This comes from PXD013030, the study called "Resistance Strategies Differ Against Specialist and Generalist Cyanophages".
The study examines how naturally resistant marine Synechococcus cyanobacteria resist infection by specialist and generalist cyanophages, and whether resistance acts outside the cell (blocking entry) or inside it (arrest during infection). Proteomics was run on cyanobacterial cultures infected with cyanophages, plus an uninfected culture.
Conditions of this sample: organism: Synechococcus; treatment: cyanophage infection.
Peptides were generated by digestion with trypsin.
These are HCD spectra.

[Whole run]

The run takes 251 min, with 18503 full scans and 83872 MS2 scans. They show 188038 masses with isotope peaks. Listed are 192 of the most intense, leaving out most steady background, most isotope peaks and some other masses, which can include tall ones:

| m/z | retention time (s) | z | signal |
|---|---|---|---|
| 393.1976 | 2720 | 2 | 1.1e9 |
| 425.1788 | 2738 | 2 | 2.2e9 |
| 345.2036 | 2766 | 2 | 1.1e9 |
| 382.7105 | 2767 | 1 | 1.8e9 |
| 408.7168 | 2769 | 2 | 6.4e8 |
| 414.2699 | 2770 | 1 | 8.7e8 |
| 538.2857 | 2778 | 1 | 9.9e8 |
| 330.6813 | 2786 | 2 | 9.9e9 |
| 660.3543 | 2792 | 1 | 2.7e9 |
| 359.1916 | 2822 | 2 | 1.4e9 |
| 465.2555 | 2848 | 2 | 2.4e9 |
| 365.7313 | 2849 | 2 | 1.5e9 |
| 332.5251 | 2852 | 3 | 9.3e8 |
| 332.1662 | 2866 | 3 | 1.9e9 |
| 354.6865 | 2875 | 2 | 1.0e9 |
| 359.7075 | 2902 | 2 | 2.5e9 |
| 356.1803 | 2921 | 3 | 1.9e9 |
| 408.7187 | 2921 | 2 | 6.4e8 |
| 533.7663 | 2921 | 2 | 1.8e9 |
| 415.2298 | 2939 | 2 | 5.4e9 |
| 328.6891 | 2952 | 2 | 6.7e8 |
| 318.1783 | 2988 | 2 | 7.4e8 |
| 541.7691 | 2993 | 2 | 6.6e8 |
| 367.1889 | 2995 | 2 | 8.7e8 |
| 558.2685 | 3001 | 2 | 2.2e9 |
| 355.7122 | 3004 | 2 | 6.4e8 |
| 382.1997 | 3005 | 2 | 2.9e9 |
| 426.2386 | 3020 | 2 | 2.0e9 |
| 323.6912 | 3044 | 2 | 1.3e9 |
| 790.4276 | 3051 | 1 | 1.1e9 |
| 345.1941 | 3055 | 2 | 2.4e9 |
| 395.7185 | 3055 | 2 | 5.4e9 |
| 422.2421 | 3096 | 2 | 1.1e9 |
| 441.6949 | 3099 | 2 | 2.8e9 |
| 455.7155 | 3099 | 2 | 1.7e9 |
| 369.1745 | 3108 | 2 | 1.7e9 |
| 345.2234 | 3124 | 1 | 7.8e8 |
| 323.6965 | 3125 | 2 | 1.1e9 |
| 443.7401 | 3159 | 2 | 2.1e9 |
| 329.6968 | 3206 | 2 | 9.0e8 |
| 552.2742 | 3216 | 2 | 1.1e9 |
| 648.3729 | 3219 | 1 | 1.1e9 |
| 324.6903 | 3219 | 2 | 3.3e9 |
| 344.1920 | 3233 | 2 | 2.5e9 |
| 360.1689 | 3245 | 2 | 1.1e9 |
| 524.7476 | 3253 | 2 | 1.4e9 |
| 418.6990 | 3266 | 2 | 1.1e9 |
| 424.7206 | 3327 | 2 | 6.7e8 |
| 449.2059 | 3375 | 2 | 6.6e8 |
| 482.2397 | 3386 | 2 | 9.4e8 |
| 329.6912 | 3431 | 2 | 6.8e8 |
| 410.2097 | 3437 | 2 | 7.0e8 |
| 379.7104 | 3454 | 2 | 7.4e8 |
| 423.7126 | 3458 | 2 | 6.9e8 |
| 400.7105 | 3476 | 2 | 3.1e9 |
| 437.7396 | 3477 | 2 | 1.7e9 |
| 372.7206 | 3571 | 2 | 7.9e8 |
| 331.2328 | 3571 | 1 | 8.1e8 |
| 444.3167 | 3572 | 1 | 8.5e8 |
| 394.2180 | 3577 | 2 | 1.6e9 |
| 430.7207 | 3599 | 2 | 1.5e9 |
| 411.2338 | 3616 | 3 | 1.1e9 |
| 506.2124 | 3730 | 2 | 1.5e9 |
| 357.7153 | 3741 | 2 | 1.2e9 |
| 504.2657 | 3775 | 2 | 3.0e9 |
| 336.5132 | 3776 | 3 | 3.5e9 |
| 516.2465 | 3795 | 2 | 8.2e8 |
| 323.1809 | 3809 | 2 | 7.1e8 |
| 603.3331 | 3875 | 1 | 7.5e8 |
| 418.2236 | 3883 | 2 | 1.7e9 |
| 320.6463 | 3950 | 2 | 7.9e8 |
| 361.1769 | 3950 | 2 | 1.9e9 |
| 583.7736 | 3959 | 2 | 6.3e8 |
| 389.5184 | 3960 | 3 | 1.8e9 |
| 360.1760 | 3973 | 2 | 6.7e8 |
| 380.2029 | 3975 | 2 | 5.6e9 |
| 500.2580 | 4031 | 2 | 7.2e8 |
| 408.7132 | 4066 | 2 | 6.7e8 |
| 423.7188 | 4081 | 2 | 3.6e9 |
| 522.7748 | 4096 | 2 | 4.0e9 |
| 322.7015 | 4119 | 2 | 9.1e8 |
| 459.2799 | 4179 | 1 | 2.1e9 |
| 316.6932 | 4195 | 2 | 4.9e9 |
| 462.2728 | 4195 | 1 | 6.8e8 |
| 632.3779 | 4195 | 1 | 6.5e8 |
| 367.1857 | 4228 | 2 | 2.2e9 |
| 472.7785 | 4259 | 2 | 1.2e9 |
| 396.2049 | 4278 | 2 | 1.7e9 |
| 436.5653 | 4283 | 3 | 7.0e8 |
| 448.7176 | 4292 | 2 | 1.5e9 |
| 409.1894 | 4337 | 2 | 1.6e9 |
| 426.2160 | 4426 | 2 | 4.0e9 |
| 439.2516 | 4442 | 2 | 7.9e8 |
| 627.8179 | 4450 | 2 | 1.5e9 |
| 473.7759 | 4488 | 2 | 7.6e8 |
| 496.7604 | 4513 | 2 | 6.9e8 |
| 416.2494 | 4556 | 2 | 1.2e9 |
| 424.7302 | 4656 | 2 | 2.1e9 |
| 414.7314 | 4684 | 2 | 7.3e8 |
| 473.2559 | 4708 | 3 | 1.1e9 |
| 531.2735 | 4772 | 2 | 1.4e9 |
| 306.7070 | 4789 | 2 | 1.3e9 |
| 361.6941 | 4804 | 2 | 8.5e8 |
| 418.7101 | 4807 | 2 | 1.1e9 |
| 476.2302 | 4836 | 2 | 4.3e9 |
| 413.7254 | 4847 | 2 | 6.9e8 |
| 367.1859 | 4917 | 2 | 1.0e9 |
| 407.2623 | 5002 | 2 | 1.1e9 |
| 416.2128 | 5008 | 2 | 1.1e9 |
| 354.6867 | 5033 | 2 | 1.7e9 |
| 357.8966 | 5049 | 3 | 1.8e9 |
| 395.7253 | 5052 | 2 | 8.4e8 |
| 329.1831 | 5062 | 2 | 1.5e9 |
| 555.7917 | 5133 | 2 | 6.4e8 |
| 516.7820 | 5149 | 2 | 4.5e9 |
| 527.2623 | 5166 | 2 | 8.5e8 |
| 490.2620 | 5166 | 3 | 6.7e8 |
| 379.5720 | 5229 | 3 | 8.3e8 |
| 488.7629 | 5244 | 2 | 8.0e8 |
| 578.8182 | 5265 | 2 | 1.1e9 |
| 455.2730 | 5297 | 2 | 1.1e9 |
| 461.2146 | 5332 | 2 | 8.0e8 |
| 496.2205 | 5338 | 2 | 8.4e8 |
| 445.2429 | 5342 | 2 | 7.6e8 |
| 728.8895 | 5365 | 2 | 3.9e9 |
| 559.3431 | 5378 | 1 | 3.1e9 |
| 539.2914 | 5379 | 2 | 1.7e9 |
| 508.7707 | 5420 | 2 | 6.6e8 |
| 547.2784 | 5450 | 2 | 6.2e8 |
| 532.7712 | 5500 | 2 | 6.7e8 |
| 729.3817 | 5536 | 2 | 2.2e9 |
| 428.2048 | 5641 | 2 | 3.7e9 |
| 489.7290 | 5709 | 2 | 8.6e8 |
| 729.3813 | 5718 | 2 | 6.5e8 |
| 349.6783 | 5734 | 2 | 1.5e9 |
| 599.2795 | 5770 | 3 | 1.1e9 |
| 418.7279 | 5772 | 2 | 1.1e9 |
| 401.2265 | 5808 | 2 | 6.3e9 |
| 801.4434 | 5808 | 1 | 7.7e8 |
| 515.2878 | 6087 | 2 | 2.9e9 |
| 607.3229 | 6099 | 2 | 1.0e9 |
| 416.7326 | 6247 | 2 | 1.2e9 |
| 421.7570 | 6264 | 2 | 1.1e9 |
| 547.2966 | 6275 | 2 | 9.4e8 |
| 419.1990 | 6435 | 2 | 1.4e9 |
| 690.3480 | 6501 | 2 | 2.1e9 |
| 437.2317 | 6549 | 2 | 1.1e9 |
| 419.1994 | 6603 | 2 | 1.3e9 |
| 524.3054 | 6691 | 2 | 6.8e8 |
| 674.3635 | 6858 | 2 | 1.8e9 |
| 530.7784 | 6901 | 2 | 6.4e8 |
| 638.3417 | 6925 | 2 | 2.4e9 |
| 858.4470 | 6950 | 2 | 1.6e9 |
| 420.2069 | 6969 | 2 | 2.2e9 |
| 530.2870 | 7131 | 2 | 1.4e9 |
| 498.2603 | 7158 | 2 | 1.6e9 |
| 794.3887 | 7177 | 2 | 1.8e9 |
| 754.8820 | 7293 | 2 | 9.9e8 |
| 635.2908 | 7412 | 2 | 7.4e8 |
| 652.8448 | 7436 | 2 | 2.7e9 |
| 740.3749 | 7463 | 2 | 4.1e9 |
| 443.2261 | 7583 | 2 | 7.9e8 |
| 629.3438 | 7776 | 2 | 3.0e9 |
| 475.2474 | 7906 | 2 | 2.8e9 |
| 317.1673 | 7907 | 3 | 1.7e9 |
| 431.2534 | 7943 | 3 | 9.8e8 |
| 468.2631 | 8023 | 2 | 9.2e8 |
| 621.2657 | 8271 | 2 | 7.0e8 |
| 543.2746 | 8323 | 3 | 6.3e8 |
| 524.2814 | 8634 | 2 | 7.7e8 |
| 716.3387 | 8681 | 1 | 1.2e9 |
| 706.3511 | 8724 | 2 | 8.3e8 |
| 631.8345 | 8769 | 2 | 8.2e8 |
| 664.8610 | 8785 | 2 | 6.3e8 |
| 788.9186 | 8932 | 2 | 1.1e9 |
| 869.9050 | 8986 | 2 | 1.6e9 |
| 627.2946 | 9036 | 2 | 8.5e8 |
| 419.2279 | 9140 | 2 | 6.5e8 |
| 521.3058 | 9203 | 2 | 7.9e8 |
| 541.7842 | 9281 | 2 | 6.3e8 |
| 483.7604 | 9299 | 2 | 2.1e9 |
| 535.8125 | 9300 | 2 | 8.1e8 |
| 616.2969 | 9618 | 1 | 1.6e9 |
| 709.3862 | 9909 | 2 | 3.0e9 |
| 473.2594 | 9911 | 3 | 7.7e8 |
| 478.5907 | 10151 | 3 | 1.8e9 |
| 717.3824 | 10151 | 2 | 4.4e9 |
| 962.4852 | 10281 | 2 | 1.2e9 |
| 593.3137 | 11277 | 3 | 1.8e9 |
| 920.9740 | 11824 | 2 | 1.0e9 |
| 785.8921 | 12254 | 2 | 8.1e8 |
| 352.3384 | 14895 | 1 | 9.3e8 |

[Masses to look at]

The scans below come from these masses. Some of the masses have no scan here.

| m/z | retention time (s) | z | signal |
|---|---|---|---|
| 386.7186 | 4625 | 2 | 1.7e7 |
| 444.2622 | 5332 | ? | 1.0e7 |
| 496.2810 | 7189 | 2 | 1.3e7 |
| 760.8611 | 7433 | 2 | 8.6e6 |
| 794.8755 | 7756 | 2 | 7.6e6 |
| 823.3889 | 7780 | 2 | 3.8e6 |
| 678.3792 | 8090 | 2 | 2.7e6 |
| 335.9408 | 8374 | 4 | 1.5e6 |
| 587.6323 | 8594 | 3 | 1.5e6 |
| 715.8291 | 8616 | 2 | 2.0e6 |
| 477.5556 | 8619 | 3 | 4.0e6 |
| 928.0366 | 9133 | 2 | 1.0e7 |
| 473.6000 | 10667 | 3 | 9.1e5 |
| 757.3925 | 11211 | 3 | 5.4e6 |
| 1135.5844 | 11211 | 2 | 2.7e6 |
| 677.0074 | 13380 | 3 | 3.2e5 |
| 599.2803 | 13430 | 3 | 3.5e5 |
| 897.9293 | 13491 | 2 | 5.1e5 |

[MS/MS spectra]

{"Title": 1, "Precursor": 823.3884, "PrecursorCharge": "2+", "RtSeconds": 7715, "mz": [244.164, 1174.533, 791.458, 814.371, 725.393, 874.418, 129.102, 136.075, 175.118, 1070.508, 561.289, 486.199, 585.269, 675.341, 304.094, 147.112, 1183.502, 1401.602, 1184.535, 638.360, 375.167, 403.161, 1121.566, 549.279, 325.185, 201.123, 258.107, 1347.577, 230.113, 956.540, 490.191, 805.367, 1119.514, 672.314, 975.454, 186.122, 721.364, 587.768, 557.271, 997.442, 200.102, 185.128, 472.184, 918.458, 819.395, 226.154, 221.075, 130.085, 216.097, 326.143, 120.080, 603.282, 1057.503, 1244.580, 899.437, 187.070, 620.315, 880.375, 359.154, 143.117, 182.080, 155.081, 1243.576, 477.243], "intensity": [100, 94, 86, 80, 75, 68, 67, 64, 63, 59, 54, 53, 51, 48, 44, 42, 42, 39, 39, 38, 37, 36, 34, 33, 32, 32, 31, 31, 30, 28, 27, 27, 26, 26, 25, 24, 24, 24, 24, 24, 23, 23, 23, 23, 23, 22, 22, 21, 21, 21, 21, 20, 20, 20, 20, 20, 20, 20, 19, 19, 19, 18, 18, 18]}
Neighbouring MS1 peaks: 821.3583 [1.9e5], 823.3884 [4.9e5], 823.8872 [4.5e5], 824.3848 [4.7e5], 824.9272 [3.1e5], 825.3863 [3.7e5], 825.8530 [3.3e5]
Explained peaks: no ion series assigned
Best match: unidentified

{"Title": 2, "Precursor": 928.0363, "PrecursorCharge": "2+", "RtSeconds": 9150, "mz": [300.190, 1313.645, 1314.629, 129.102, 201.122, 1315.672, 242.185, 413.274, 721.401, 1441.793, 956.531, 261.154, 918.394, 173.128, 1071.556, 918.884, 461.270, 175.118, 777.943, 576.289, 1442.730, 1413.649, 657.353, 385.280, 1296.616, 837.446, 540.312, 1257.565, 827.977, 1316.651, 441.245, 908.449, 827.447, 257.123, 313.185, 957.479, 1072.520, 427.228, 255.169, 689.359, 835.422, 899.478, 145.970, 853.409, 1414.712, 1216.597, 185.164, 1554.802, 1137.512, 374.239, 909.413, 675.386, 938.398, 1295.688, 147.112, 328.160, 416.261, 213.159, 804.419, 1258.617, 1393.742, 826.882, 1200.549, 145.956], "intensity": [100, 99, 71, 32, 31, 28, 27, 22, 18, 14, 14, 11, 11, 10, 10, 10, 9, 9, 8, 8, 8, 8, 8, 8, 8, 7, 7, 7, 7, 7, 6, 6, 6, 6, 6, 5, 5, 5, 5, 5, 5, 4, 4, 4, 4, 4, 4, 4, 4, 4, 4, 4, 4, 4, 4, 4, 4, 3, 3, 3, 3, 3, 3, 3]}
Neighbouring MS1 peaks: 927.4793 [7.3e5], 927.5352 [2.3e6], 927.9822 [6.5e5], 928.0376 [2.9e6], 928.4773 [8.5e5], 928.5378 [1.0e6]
Explained peaks: no ion series assigned
Best match: no reliable match

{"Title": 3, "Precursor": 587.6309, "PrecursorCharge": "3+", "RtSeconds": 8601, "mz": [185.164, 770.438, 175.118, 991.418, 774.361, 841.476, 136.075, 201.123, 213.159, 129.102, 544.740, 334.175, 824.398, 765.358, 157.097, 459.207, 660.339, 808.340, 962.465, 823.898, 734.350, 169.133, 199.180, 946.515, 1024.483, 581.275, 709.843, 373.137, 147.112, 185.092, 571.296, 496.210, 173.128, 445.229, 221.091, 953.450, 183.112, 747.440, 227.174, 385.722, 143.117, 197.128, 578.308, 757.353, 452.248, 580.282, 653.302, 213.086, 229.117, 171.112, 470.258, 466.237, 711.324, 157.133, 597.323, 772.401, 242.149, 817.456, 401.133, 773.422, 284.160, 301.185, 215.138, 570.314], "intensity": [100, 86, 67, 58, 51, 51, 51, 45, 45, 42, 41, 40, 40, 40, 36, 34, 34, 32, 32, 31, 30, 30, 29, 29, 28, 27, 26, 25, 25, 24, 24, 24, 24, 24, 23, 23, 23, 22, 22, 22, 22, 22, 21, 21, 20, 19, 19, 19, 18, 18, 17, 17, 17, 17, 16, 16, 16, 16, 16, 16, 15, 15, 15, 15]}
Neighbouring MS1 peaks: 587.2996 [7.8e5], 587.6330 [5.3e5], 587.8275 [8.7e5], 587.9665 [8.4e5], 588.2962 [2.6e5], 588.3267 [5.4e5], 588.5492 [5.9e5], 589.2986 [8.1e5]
Explained peaks: {"136.075": "imm(Y)", "175.118": "y1", "185.164": "a2", "213.159": "b2", "466.237": "y4", "580.282": "y5", "581.275": "y10++", "653.302": "y12++", "709.843": "y13++", "711.324": "y6", "765.358": "y14-H2O++", "774.361": "y14++", "823.898": "y15++", "824.398": "y7", "953.450": "y8", "1024.483": "y9"}
Best match: IVELGSHAELMNAYGR via the M+1 peak (near certain)

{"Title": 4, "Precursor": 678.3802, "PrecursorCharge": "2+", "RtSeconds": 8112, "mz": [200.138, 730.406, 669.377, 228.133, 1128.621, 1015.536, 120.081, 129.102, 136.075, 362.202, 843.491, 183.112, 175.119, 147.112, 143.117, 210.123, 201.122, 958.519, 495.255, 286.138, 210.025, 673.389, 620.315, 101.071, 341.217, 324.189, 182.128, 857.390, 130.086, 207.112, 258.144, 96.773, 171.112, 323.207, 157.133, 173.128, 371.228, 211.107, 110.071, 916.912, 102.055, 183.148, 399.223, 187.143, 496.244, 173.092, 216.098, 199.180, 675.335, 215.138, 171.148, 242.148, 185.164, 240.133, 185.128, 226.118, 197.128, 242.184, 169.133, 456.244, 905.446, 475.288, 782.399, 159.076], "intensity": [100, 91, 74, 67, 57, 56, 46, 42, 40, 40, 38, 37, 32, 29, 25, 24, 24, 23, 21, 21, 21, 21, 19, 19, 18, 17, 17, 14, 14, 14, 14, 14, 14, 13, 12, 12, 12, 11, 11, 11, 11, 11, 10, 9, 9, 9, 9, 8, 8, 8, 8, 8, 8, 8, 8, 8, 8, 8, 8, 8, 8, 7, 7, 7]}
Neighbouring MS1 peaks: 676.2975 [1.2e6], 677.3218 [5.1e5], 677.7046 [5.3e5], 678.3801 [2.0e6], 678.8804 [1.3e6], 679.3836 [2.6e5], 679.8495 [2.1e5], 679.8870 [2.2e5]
Explained peaks: {"101.071": "a1", "129.102": "y1-H2O", "130.086": "y1-NH3", "143.117": "int(LG-CO)", "147.112": "y1", "171.112": "int(LG)", "173.128": "int(IS-CO)", "183.112": "int(IS-H2O)", "187.143": "int(TI-CO)", "197.128": "int(TI-H2O)", "200.138": "a2", "201.122": "int(IS)", "210.123": "b2-H2O", "211.107": "b2-NH3", "215.138": "int(TI)", "216.098": "int(SQ)", "228.133": "b2", "258.144": "y2-NH3", "286.138": "int(LGN(+0.98))", "323.207": "b3-H2O", "324.189": "b3-NH3", "341.217": "b3", "362.202": "y3", "399.223": "int(LGN(+0.98)L)", "475.288": "y4", "495.255": "b5-H2O", "669.377": "precursor-H2O++", "673.389": "y6", "730.406": "y7", "843.491": "y8", "958.519": "y9", "1015.536": "y10", "1128.621": "y11"}
Best match: QVLGN(+0.98)LGPTISQK (near certain)

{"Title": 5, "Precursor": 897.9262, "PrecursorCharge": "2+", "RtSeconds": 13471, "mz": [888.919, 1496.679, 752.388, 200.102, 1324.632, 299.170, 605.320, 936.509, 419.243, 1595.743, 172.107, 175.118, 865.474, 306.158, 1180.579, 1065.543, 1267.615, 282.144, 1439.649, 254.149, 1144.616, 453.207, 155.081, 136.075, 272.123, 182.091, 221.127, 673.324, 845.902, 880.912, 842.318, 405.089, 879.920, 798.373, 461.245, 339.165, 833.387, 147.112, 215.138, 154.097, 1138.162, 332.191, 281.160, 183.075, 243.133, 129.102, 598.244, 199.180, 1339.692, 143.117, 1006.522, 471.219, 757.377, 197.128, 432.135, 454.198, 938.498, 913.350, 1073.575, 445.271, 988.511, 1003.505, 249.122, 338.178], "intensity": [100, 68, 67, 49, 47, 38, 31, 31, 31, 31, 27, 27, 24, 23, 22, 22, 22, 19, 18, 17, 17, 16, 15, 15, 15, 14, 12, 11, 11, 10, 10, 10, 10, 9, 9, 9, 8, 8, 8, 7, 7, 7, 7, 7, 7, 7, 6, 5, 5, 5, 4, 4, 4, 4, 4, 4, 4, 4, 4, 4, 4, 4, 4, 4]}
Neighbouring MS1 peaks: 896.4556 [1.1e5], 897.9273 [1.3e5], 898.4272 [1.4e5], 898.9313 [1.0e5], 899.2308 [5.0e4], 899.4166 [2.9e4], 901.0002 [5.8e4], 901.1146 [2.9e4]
Explained peaks: {"172.107": "a2", "175.118": "y1", "182.091": "b2-H2O", "183.075": "b2-NH3", "200.102": "b2", "272.123": "int(VGD)", "281.160": "b3-H2O", "282.144": "b3-NH3", "299.170": "b3", "306.158": "y2", "338.178": "b4-H2O", "339.165": "b4-NH3", "419.243": "y3", "453.207": "b5-H2O", "471.219": "b5", "598.244": "b7-NH3", "605.320": "y4", "752.388": "y5", "798.373": "y14++", "842.318": "b9-NH3", "865.474": "y6", "888.919": "precursor-H2O++", "913.350": "b10-NH3", "936.509": "y7", "1065.543": "y8", "1180.579": "y9", "1267.615": "y10", "1324.632": "y11", "1439.649": "y12", "1496.679": "y13", "1595.743": "y14"}
Best match: QAVGDGSDEAIFWIMR (near certain)

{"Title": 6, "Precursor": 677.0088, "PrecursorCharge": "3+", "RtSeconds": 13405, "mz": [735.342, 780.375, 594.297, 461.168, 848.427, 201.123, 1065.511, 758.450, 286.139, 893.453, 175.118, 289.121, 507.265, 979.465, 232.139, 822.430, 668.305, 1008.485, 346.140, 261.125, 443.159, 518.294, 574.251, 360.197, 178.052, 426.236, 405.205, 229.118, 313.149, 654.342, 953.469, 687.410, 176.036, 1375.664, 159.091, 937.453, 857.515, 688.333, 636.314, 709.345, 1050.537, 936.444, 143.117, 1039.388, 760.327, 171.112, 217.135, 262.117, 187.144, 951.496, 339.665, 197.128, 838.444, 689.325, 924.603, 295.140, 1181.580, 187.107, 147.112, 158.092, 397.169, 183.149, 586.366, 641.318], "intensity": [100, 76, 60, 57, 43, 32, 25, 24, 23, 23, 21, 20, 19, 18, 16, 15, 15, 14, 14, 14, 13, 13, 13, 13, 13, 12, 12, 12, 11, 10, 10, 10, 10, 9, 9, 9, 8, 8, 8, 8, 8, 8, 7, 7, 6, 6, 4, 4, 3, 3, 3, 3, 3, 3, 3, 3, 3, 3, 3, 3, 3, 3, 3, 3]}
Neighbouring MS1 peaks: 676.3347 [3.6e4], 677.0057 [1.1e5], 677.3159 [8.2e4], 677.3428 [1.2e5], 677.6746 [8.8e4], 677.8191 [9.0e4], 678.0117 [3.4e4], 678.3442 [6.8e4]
Explained peaks: {"158.092": "y1-NH3", "175.118": "y1", "201.123": "a2", "229.118": "b2", "295.140": "int(PTN-H2O)", "313.149": "int(PTN)", "339.665": "y5++", "405.205": "y3", "518.294": "y4", "654.342": "b6", "688.333": "y12++", "735.342": "y6", "848.427": "y7", "937.453": "b9", "979.465": "y8", "1050.537": "b10", "1181.580": "b11", "1375.664": "y12"}
Best match: DLPTNLPEGLMLGC(+57.02)ITER (near certain)

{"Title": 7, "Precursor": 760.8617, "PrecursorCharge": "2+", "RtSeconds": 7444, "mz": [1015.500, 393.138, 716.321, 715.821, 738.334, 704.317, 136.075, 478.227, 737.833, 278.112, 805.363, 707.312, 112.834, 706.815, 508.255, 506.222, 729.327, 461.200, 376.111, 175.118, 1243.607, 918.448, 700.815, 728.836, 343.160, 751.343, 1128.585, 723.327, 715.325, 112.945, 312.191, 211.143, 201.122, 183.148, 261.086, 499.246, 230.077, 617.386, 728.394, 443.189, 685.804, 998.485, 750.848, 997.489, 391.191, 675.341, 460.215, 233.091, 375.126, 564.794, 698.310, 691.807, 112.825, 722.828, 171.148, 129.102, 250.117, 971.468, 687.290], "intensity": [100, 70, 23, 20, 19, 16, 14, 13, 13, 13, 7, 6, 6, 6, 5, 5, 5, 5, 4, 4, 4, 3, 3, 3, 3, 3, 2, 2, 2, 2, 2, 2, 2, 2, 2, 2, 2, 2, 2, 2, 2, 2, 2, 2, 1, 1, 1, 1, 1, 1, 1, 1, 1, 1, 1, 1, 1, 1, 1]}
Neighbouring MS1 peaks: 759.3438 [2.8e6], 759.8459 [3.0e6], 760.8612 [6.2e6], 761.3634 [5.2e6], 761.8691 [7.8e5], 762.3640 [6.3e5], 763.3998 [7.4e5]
Explained peaks: {"136.075": "imm(Y)", "175.118": "y1", "183.148": "int(IP-CO)", "211.143": "int(IP)", "230.077": "int(ND)", "250.117": "a2", "261.086": "b2-NH3", "278.112": "b2", "312.191": "int(PLT)", "343.160": "int(NDI)", "375.126": "b3-H2O", "376.111": "b3-NH3", "391.191": "y3", "393.138": "b3", "478.227": "a4", "499.246": "y9-H2O++", "506.222": "b4", "508.255": "y9++", "564.794": "y10++", "687.290": "y6-NH3", "704.317": "y6", "805.363": "y7", "918.448": "y8", "997.489": "y9-H2O", "998.485": "y9-H2O 13C", "1015.500": "y9", "1128.585": "y10", "1243.607": "y11"}
Best match: YNDIPLTPSESER (near certain)

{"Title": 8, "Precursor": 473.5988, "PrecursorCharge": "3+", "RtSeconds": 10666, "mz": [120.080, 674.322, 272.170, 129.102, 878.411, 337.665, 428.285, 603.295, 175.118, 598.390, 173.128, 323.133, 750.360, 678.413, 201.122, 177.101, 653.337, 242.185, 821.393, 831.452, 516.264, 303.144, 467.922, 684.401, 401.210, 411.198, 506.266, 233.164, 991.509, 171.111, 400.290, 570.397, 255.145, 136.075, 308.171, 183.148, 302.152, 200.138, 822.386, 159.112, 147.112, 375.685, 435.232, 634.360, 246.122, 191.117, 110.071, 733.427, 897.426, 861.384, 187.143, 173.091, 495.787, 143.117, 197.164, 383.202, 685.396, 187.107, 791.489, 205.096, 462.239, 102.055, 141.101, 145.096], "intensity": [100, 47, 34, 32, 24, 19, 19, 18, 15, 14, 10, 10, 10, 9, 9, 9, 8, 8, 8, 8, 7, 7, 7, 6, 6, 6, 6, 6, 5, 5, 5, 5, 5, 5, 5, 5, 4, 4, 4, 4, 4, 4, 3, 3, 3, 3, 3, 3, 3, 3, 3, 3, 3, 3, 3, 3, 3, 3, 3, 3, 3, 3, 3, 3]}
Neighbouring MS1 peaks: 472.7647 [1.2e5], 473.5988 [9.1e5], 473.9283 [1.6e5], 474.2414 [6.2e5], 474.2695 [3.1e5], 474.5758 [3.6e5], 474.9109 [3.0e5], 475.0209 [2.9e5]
Explained peaks: {"102.055": "imm(E)", "120.080": "imm(F)", "143.117": "int(LG-CO)", "159.112": "int(VS-CO)", "171.111": "int(LG)", "173.128": "int(SI-CO)", "175.118": "y1", "177.101": "int(GF-CO)", "187.107": "int(VS)", "201.122": "int(SI)", "205.096": "int(GF)", "255.145": "y2-NH3", "272.170": "y2", "337.665": "y6++", "383.202": "y3-H2O", "400.290": "a4", "401.210": "y3", "411.198": "y7++", "428.285": "b4", "467.922": "precursor-NH3+++", "570.397": "a6", "598.390": "b6", "674.322": "y6", "821.393": "y7", "861.384": "y8-NH3", "878.411": "y8"}
Best match: KVSILGFGS(-18.01)FEPR (likely); or KVSILGFGSFE(-18.01)PR (long shot)
Same sequence; the site is what is uncertain.

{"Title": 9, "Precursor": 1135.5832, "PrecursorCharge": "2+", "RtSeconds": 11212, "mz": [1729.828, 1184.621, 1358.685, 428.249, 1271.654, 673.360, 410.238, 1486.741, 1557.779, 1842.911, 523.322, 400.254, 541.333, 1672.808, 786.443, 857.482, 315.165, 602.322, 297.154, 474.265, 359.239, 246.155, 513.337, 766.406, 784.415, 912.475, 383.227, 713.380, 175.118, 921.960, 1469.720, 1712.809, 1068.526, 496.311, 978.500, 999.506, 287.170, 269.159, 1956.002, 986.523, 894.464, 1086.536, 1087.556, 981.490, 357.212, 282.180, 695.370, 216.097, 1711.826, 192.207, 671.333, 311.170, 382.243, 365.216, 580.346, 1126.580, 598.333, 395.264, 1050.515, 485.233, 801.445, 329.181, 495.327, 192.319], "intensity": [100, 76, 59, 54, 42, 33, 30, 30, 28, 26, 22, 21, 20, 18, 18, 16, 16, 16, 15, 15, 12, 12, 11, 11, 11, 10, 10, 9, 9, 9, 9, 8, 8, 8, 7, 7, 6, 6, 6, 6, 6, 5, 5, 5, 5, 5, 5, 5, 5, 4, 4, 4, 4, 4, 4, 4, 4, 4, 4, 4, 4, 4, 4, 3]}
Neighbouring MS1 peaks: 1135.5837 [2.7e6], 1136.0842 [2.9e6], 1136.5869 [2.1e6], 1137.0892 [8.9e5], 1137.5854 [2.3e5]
Explained peaks: {"175.118": "y1", "216.097": "b3", "246.155": "y2", "287.170": "a4", "297.154": "b4-H2O", "315.165": "b4", "357.212": "int(GSVL)", "359.239": "y3", "400.254": "a5", "410.238": "b5-H2O", "428.249": "b5", "474.265": "y4", "513.337": "a6", "523.322": "b6-H2O", "541.333": "b6", "580.346": "b7-H2O", "602.322": "y5", "671.333": "y13-NH3++", "673.360": "y6", "695.370": "b8-H2O", "713.380": "b8", "766.406": "b9-H2O", "784.415": "b9", "786.443": "y7", "857.482": "y8", "894.464": "b10-H2O", "912.475": "b10", "921.960": "y18++", "978.500": "y19++", "981.490": "b11-H2O", "986.523": "y9", "999.506": "b11", "1068.526": "b12-H2O", "1086.536": "b12", "1126.580": "precursor-H2O++", "1184.621": "y11", "1271.654": "y12", "1358.685": "y13", "1469.720": "y14-NH3", "1486.741": "y14", "1557.779": "y15", "1672.808": "y16", "1711.826": "y17-H2O", "1712.809": "y17-NH3", "1729.828": "y17", "1842.911": "y18", "1956.002": "y19"}
Best match: AGSVLIGDAQSSPTEALAQDIAR (near certain)

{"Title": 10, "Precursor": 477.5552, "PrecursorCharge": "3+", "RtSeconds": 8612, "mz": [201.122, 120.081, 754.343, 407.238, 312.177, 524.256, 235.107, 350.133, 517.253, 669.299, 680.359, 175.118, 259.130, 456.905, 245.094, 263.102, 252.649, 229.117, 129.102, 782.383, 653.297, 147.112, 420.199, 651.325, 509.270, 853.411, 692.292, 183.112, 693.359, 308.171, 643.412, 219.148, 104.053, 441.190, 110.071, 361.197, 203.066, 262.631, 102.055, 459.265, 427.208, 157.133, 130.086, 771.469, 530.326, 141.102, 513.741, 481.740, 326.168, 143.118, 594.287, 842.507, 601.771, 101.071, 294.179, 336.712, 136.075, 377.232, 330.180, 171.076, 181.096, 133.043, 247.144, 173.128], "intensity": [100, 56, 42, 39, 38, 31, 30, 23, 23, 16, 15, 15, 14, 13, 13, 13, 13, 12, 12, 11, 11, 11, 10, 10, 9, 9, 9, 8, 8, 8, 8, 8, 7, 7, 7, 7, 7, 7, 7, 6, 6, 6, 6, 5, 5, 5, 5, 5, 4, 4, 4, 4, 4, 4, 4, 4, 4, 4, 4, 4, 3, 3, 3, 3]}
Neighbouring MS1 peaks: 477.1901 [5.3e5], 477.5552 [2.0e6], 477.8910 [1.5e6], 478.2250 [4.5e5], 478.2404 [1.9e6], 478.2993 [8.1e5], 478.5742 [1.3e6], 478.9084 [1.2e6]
Explained peaks: {"102.055": "imm(E)", "110.071": "imm(H)", "120.081": "imm(F)", "175.118": "y1", "201.122": "a2", "203.066": "int(SD)", "219.148": "int(FV-CO)", "229.117": "b2", "235.107": "int(DF-CO)", "247.144": "int(FV)", "262.631": "y4++", "263.102": "int(DF)", "312.177": "y2", "350.133": "int(SDF)", "524.256": "y4", "601.771": "y10++", "653.297": "y5", "754.343": "y6", "853.411": "y7"}
Best match: DLSDFVTEPDHR (near certain)
Likely co-fragmented peptide: HGLVPM(+15.99)LC(+57.02)GSAFK, charge 3, m/z 478.24; its peaks: y1 147.112, y2 294.179, b3 308.171, b4 407.238, y5 509.270, b6 651.325, y6 669.299, y7 782.383

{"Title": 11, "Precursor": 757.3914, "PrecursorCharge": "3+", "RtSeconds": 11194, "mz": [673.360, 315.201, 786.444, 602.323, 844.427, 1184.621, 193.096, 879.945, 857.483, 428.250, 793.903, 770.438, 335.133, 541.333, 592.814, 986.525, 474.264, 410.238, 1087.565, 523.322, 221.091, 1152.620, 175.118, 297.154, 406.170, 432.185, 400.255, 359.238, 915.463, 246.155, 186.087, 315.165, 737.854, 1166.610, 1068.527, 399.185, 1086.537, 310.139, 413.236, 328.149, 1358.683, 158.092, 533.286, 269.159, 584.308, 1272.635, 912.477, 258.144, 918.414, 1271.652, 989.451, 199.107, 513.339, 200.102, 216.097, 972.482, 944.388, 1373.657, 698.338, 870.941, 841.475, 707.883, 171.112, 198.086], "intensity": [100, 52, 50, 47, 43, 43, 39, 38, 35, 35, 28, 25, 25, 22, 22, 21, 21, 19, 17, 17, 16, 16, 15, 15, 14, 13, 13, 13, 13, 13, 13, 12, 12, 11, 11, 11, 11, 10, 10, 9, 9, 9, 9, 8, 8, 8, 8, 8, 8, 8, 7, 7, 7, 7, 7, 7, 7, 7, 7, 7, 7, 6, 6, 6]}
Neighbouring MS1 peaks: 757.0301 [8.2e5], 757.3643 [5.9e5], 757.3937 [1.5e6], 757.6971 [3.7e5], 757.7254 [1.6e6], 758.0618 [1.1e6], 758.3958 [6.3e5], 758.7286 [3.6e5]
Same neutral mass as scan 9, in a different charge state and at about the same time. Shared peaks include scan 9's y5, y6, y7, y8, y9, y11, y12 and y13.
Explained peaks: {"158.092": "y1-NH3", "171.112": "int(IG)", "175.118": "y1", "198.086": "b3-H2O", "199.107": "int(PT)", "200.102": "int(AQ)", "216.097": "b3", "246.155": "y2", "297.154": "b4-H2O", "310.139": "int(PTE-H2O)", "315.165": "b4", "328.149": "int(PTE)", "359.238": "y3", "399.185": "int(PTEA)", "400.255": "a5", "410.238": "b5-H2O", "428.250": "b5", "474.264": "y4", "513.339": "a6", "523.322": "b6-H2O", "541.333": "b6", "584.308": "y5-H2O", "592.814": "y11++", "602.323": "y5", "673.360": "y6", "786.444": "y7", "857.483": "y8", "912.477": "b10", "986.525": "y9", "1068.527": "b12-H2O", "1086.537": "b12", "1087.565": "y10", "1166.610": "y11-H2O", "1184.621": "y11", "1271.652": "y12", "1358.683": "y13"}
Best match: AGSVLIGDAQSSPTEALAQDIAR (near certain)

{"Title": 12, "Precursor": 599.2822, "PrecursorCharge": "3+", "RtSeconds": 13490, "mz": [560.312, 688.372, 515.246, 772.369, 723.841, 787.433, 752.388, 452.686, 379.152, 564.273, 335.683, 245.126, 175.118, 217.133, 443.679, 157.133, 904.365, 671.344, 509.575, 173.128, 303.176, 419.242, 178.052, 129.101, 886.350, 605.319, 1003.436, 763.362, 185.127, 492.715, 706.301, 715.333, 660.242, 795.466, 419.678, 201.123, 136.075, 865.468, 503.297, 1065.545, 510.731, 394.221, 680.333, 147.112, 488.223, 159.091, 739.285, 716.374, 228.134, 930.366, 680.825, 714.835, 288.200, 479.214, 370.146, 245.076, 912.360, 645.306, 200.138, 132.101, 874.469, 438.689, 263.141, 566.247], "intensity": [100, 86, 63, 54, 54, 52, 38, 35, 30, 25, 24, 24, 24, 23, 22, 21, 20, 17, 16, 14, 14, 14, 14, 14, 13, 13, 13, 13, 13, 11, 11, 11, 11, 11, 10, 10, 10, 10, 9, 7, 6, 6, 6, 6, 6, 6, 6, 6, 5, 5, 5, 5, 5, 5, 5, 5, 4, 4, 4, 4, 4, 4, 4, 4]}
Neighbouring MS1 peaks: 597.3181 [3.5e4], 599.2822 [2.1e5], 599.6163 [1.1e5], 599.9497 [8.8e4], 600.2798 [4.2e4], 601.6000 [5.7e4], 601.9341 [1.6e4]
Explained peaks: {"159.091": "imm(W)", "175.118": "y1", "419.242": "y3", "605.319": "y4", "752.388": "y5", "865.468": "y6", "912.360": "b10-H2O", "930.366": "b10", "1065.545": "y8"}
Best match: QAVGDGSDEAIFWIMR via the M+1 peak (toss-up); or Q(+0.98)AVGDGSDEAIFWIMR (toss-up)
The extra dalton could be deamidation or an isotope peak.

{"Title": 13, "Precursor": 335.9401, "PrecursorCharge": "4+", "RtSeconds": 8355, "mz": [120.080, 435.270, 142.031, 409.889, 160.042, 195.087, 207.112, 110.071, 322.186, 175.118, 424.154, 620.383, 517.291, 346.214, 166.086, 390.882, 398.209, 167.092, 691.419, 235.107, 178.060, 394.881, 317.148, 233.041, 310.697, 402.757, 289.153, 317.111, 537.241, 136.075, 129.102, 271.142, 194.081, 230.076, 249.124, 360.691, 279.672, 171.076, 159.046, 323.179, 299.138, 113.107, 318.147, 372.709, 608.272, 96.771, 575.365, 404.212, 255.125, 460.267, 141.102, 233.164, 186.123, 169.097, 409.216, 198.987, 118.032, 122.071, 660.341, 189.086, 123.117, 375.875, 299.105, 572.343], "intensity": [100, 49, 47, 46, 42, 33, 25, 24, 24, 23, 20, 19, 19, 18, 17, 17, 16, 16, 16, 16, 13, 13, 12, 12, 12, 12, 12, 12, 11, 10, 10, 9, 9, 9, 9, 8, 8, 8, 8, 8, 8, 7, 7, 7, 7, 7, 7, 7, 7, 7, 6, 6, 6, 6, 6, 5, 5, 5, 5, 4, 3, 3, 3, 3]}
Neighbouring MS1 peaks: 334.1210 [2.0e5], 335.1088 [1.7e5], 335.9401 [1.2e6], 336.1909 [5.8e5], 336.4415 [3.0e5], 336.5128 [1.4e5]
Explained peaks: {"110.071": "imm(H)", "120.080": "imm(F)", "167.092": "int(GH-CO)", "175.118": "y1", "195.087": "int(GH)", "230.076": "int(ND)", "310.697": "y4++", "317.148": "b6-NH3++", "322.186": "y2", "346.214": "y5++", "390.882": "y9+++", "402.757": "y6++", "409.889": "y10+++", "424.154": "int(GHND)", "435.270": "y3", "460.267": "y7++", "517.291": "y8++", "537.241": "b5", "620.383": "y4", "691.419": "y5"}
Best match: LGHNDLAK(+57.02)LFR (very likely)

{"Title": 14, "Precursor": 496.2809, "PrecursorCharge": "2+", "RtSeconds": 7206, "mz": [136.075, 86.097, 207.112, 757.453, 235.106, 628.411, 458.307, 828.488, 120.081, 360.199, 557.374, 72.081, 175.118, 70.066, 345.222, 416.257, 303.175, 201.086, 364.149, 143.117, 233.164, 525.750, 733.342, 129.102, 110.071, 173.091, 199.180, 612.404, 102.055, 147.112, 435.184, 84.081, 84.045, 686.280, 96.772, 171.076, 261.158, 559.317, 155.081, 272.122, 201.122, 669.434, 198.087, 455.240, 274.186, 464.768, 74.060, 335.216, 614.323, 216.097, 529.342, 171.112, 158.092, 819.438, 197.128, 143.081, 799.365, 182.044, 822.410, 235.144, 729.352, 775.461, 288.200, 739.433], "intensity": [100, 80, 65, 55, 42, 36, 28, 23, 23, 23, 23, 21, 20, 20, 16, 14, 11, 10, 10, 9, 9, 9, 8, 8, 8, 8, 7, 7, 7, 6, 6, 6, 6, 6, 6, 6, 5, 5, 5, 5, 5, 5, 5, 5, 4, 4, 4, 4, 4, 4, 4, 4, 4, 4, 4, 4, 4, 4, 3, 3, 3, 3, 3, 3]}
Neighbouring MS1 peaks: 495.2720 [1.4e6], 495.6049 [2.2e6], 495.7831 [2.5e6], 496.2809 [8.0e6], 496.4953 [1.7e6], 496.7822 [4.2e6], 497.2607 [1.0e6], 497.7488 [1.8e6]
Explained peaks: {"72.081": "imm(V)", "84.045": "imm(E-H2O)", "86.097": "imm(L/I)", "102.055": "imm(E)", "136.075": "imm(Y)", "143.117": "int(AV-CO)", "158.092": "y1-NH3", "171.112": "int(AV)", "173.091": "int(AE-CO)", "175.118": "y1", "201.086": "int(AE)", "207.112": "a2", "235.106": "b2", "272.122": "int(AEA)", "274.186": "y2", "345.222": "y3", "364.149": "b3", "435.184": "b4", "458.307": "y4", "557.374": "y5", "628.411": "y6", "757.453": "y7", "828.488": "y8"}
Best match: YAEAVLAVR (near certain)

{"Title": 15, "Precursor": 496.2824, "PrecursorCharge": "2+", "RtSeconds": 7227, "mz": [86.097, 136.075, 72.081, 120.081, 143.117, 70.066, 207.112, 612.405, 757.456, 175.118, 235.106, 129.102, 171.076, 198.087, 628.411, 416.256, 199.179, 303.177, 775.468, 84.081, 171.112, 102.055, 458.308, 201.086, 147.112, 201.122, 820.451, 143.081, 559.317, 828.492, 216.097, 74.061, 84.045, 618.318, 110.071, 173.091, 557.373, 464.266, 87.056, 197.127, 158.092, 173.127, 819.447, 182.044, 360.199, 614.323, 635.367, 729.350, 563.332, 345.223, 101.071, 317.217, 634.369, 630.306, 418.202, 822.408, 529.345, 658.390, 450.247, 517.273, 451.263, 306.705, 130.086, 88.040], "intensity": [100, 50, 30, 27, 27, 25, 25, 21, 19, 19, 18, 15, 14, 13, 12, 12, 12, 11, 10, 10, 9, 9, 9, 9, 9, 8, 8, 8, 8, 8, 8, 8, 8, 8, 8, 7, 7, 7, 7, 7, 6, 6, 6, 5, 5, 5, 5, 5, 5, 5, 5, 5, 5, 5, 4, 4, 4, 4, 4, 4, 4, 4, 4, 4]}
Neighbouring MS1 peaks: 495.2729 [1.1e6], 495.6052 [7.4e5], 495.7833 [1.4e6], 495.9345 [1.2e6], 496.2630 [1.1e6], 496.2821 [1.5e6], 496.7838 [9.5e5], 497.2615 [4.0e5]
The same precursor as scan 14 and at about the same time. The peaks in common include scan 14's b2, y1, y3, y4, y5, y6, y7 and y8.
Explained peaks: {"72.081": "imm(V)", "84.045": "imm(E-H2O)", "86.097": "imm(L/I)", "102.055": "imm(E)", "136.075": "imm(Y)", "143.117": "int(AV-CO)", "158.092": "y1-NH3", "171.112": "int(AV)", "173.091": "int(AE-CO)", "175.118": "y1", "201.086": "int(AE)", "207.112": "a2", "235.106": "b2", "345.223": "y3", "458.308": "y4", "557.373": "y5", "628.411": "y6", "757.456": "y7", "828.492": "y8"}
Best match: YAEAVLAVR (near certain)

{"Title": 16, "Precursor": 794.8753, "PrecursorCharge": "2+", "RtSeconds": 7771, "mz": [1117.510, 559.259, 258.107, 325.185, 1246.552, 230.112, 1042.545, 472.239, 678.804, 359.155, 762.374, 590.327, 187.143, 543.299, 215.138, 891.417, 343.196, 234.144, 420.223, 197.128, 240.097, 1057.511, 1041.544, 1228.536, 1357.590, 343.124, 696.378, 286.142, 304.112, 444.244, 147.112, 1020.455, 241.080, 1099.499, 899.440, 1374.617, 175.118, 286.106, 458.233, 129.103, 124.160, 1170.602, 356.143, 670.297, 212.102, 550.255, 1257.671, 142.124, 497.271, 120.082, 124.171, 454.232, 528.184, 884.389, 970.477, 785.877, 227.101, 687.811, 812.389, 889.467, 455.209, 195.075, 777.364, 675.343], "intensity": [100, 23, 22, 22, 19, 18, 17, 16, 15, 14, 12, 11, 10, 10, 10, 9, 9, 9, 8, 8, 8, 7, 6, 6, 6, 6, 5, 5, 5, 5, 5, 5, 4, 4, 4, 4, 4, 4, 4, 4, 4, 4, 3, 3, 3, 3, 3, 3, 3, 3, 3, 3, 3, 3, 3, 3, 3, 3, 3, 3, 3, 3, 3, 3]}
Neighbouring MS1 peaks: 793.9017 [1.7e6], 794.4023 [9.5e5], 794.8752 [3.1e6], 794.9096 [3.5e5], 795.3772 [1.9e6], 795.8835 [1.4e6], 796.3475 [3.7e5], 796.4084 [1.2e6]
Explained peaks: {"147.112": "y1", "187.143": "a2", "197.128": "b2-H2O", "212.102": "int(TQ-H2O)", "215.138": "b2", "227.101": "int(EP)", "230.112": "int(TQ)", "234.144": "y2", "240.097": "int(QE-H2O)", "258.107": "int(QE)", "325.185": "b3-H2O", "343.196": "b3", "356.143": "int(EPE)", "359.155": "int(TQE)", "420.223": "y3", "444.244": "a4", "454.232": "b4-H2O", "455.209": "b4-NH3", "472.239": "b4", "550.255": "y10-H2O++", "559.259": "y10++", "590.327": "y5", "678.804": "y12-H2O++", "687.811": "y12++", "762.374": "y7", "884.389": "b8", "891.417": "y8", "1020.455": "y9", "1099.499": "y10-H2O", "1117.510": "y10", "1228.536": "y11-H2O", "1246.552": "y11", "1357.590": "y12-NH3", "1374.617": "y12"}
Best match: ITQEPEEGDGLWSK (near certain)

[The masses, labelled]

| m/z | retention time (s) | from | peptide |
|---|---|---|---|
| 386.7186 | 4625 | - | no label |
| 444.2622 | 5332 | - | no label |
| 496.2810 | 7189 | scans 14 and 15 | YAEAVLAVR |
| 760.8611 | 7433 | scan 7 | YNDIPLTPSESER |
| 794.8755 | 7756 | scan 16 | ITQEPEEGDGLWSK |
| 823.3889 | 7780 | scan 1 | no label |
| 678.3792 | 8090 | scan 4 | QVLGN(+0.98)LGPTISQK |
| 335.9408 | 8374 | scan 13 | LGHNDLAK(+57.02)LFR |
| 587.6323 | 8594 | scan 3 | IVELGSHAELMNAYGR via the M+1 peak |
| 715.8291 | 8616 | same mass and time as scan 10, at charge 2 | DLSDFVTEPDHR |
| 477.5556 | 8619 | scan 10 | DLSDFVTEPDHR |
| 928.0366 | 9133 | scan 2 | no label |
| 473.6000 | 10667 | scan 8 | KVSILGFGS(-18.01)FEPR (site uncertain) |
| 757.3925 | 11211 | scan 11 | AGSVLIGDAQSSPTEALAQDIAR |
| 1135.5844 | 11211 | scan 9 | AGSVLIGDAQSSPTEALAQDIAR |
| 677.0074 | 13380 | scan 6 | DLPTNLPEGLMLGC(+57.02)ITER |
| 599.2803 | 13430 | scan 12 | QAVGDGSDEAIFWIMR via the M+1 peak (uncertain) |
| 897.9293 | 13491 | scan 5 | QAVGDGSDEAIFWIMR |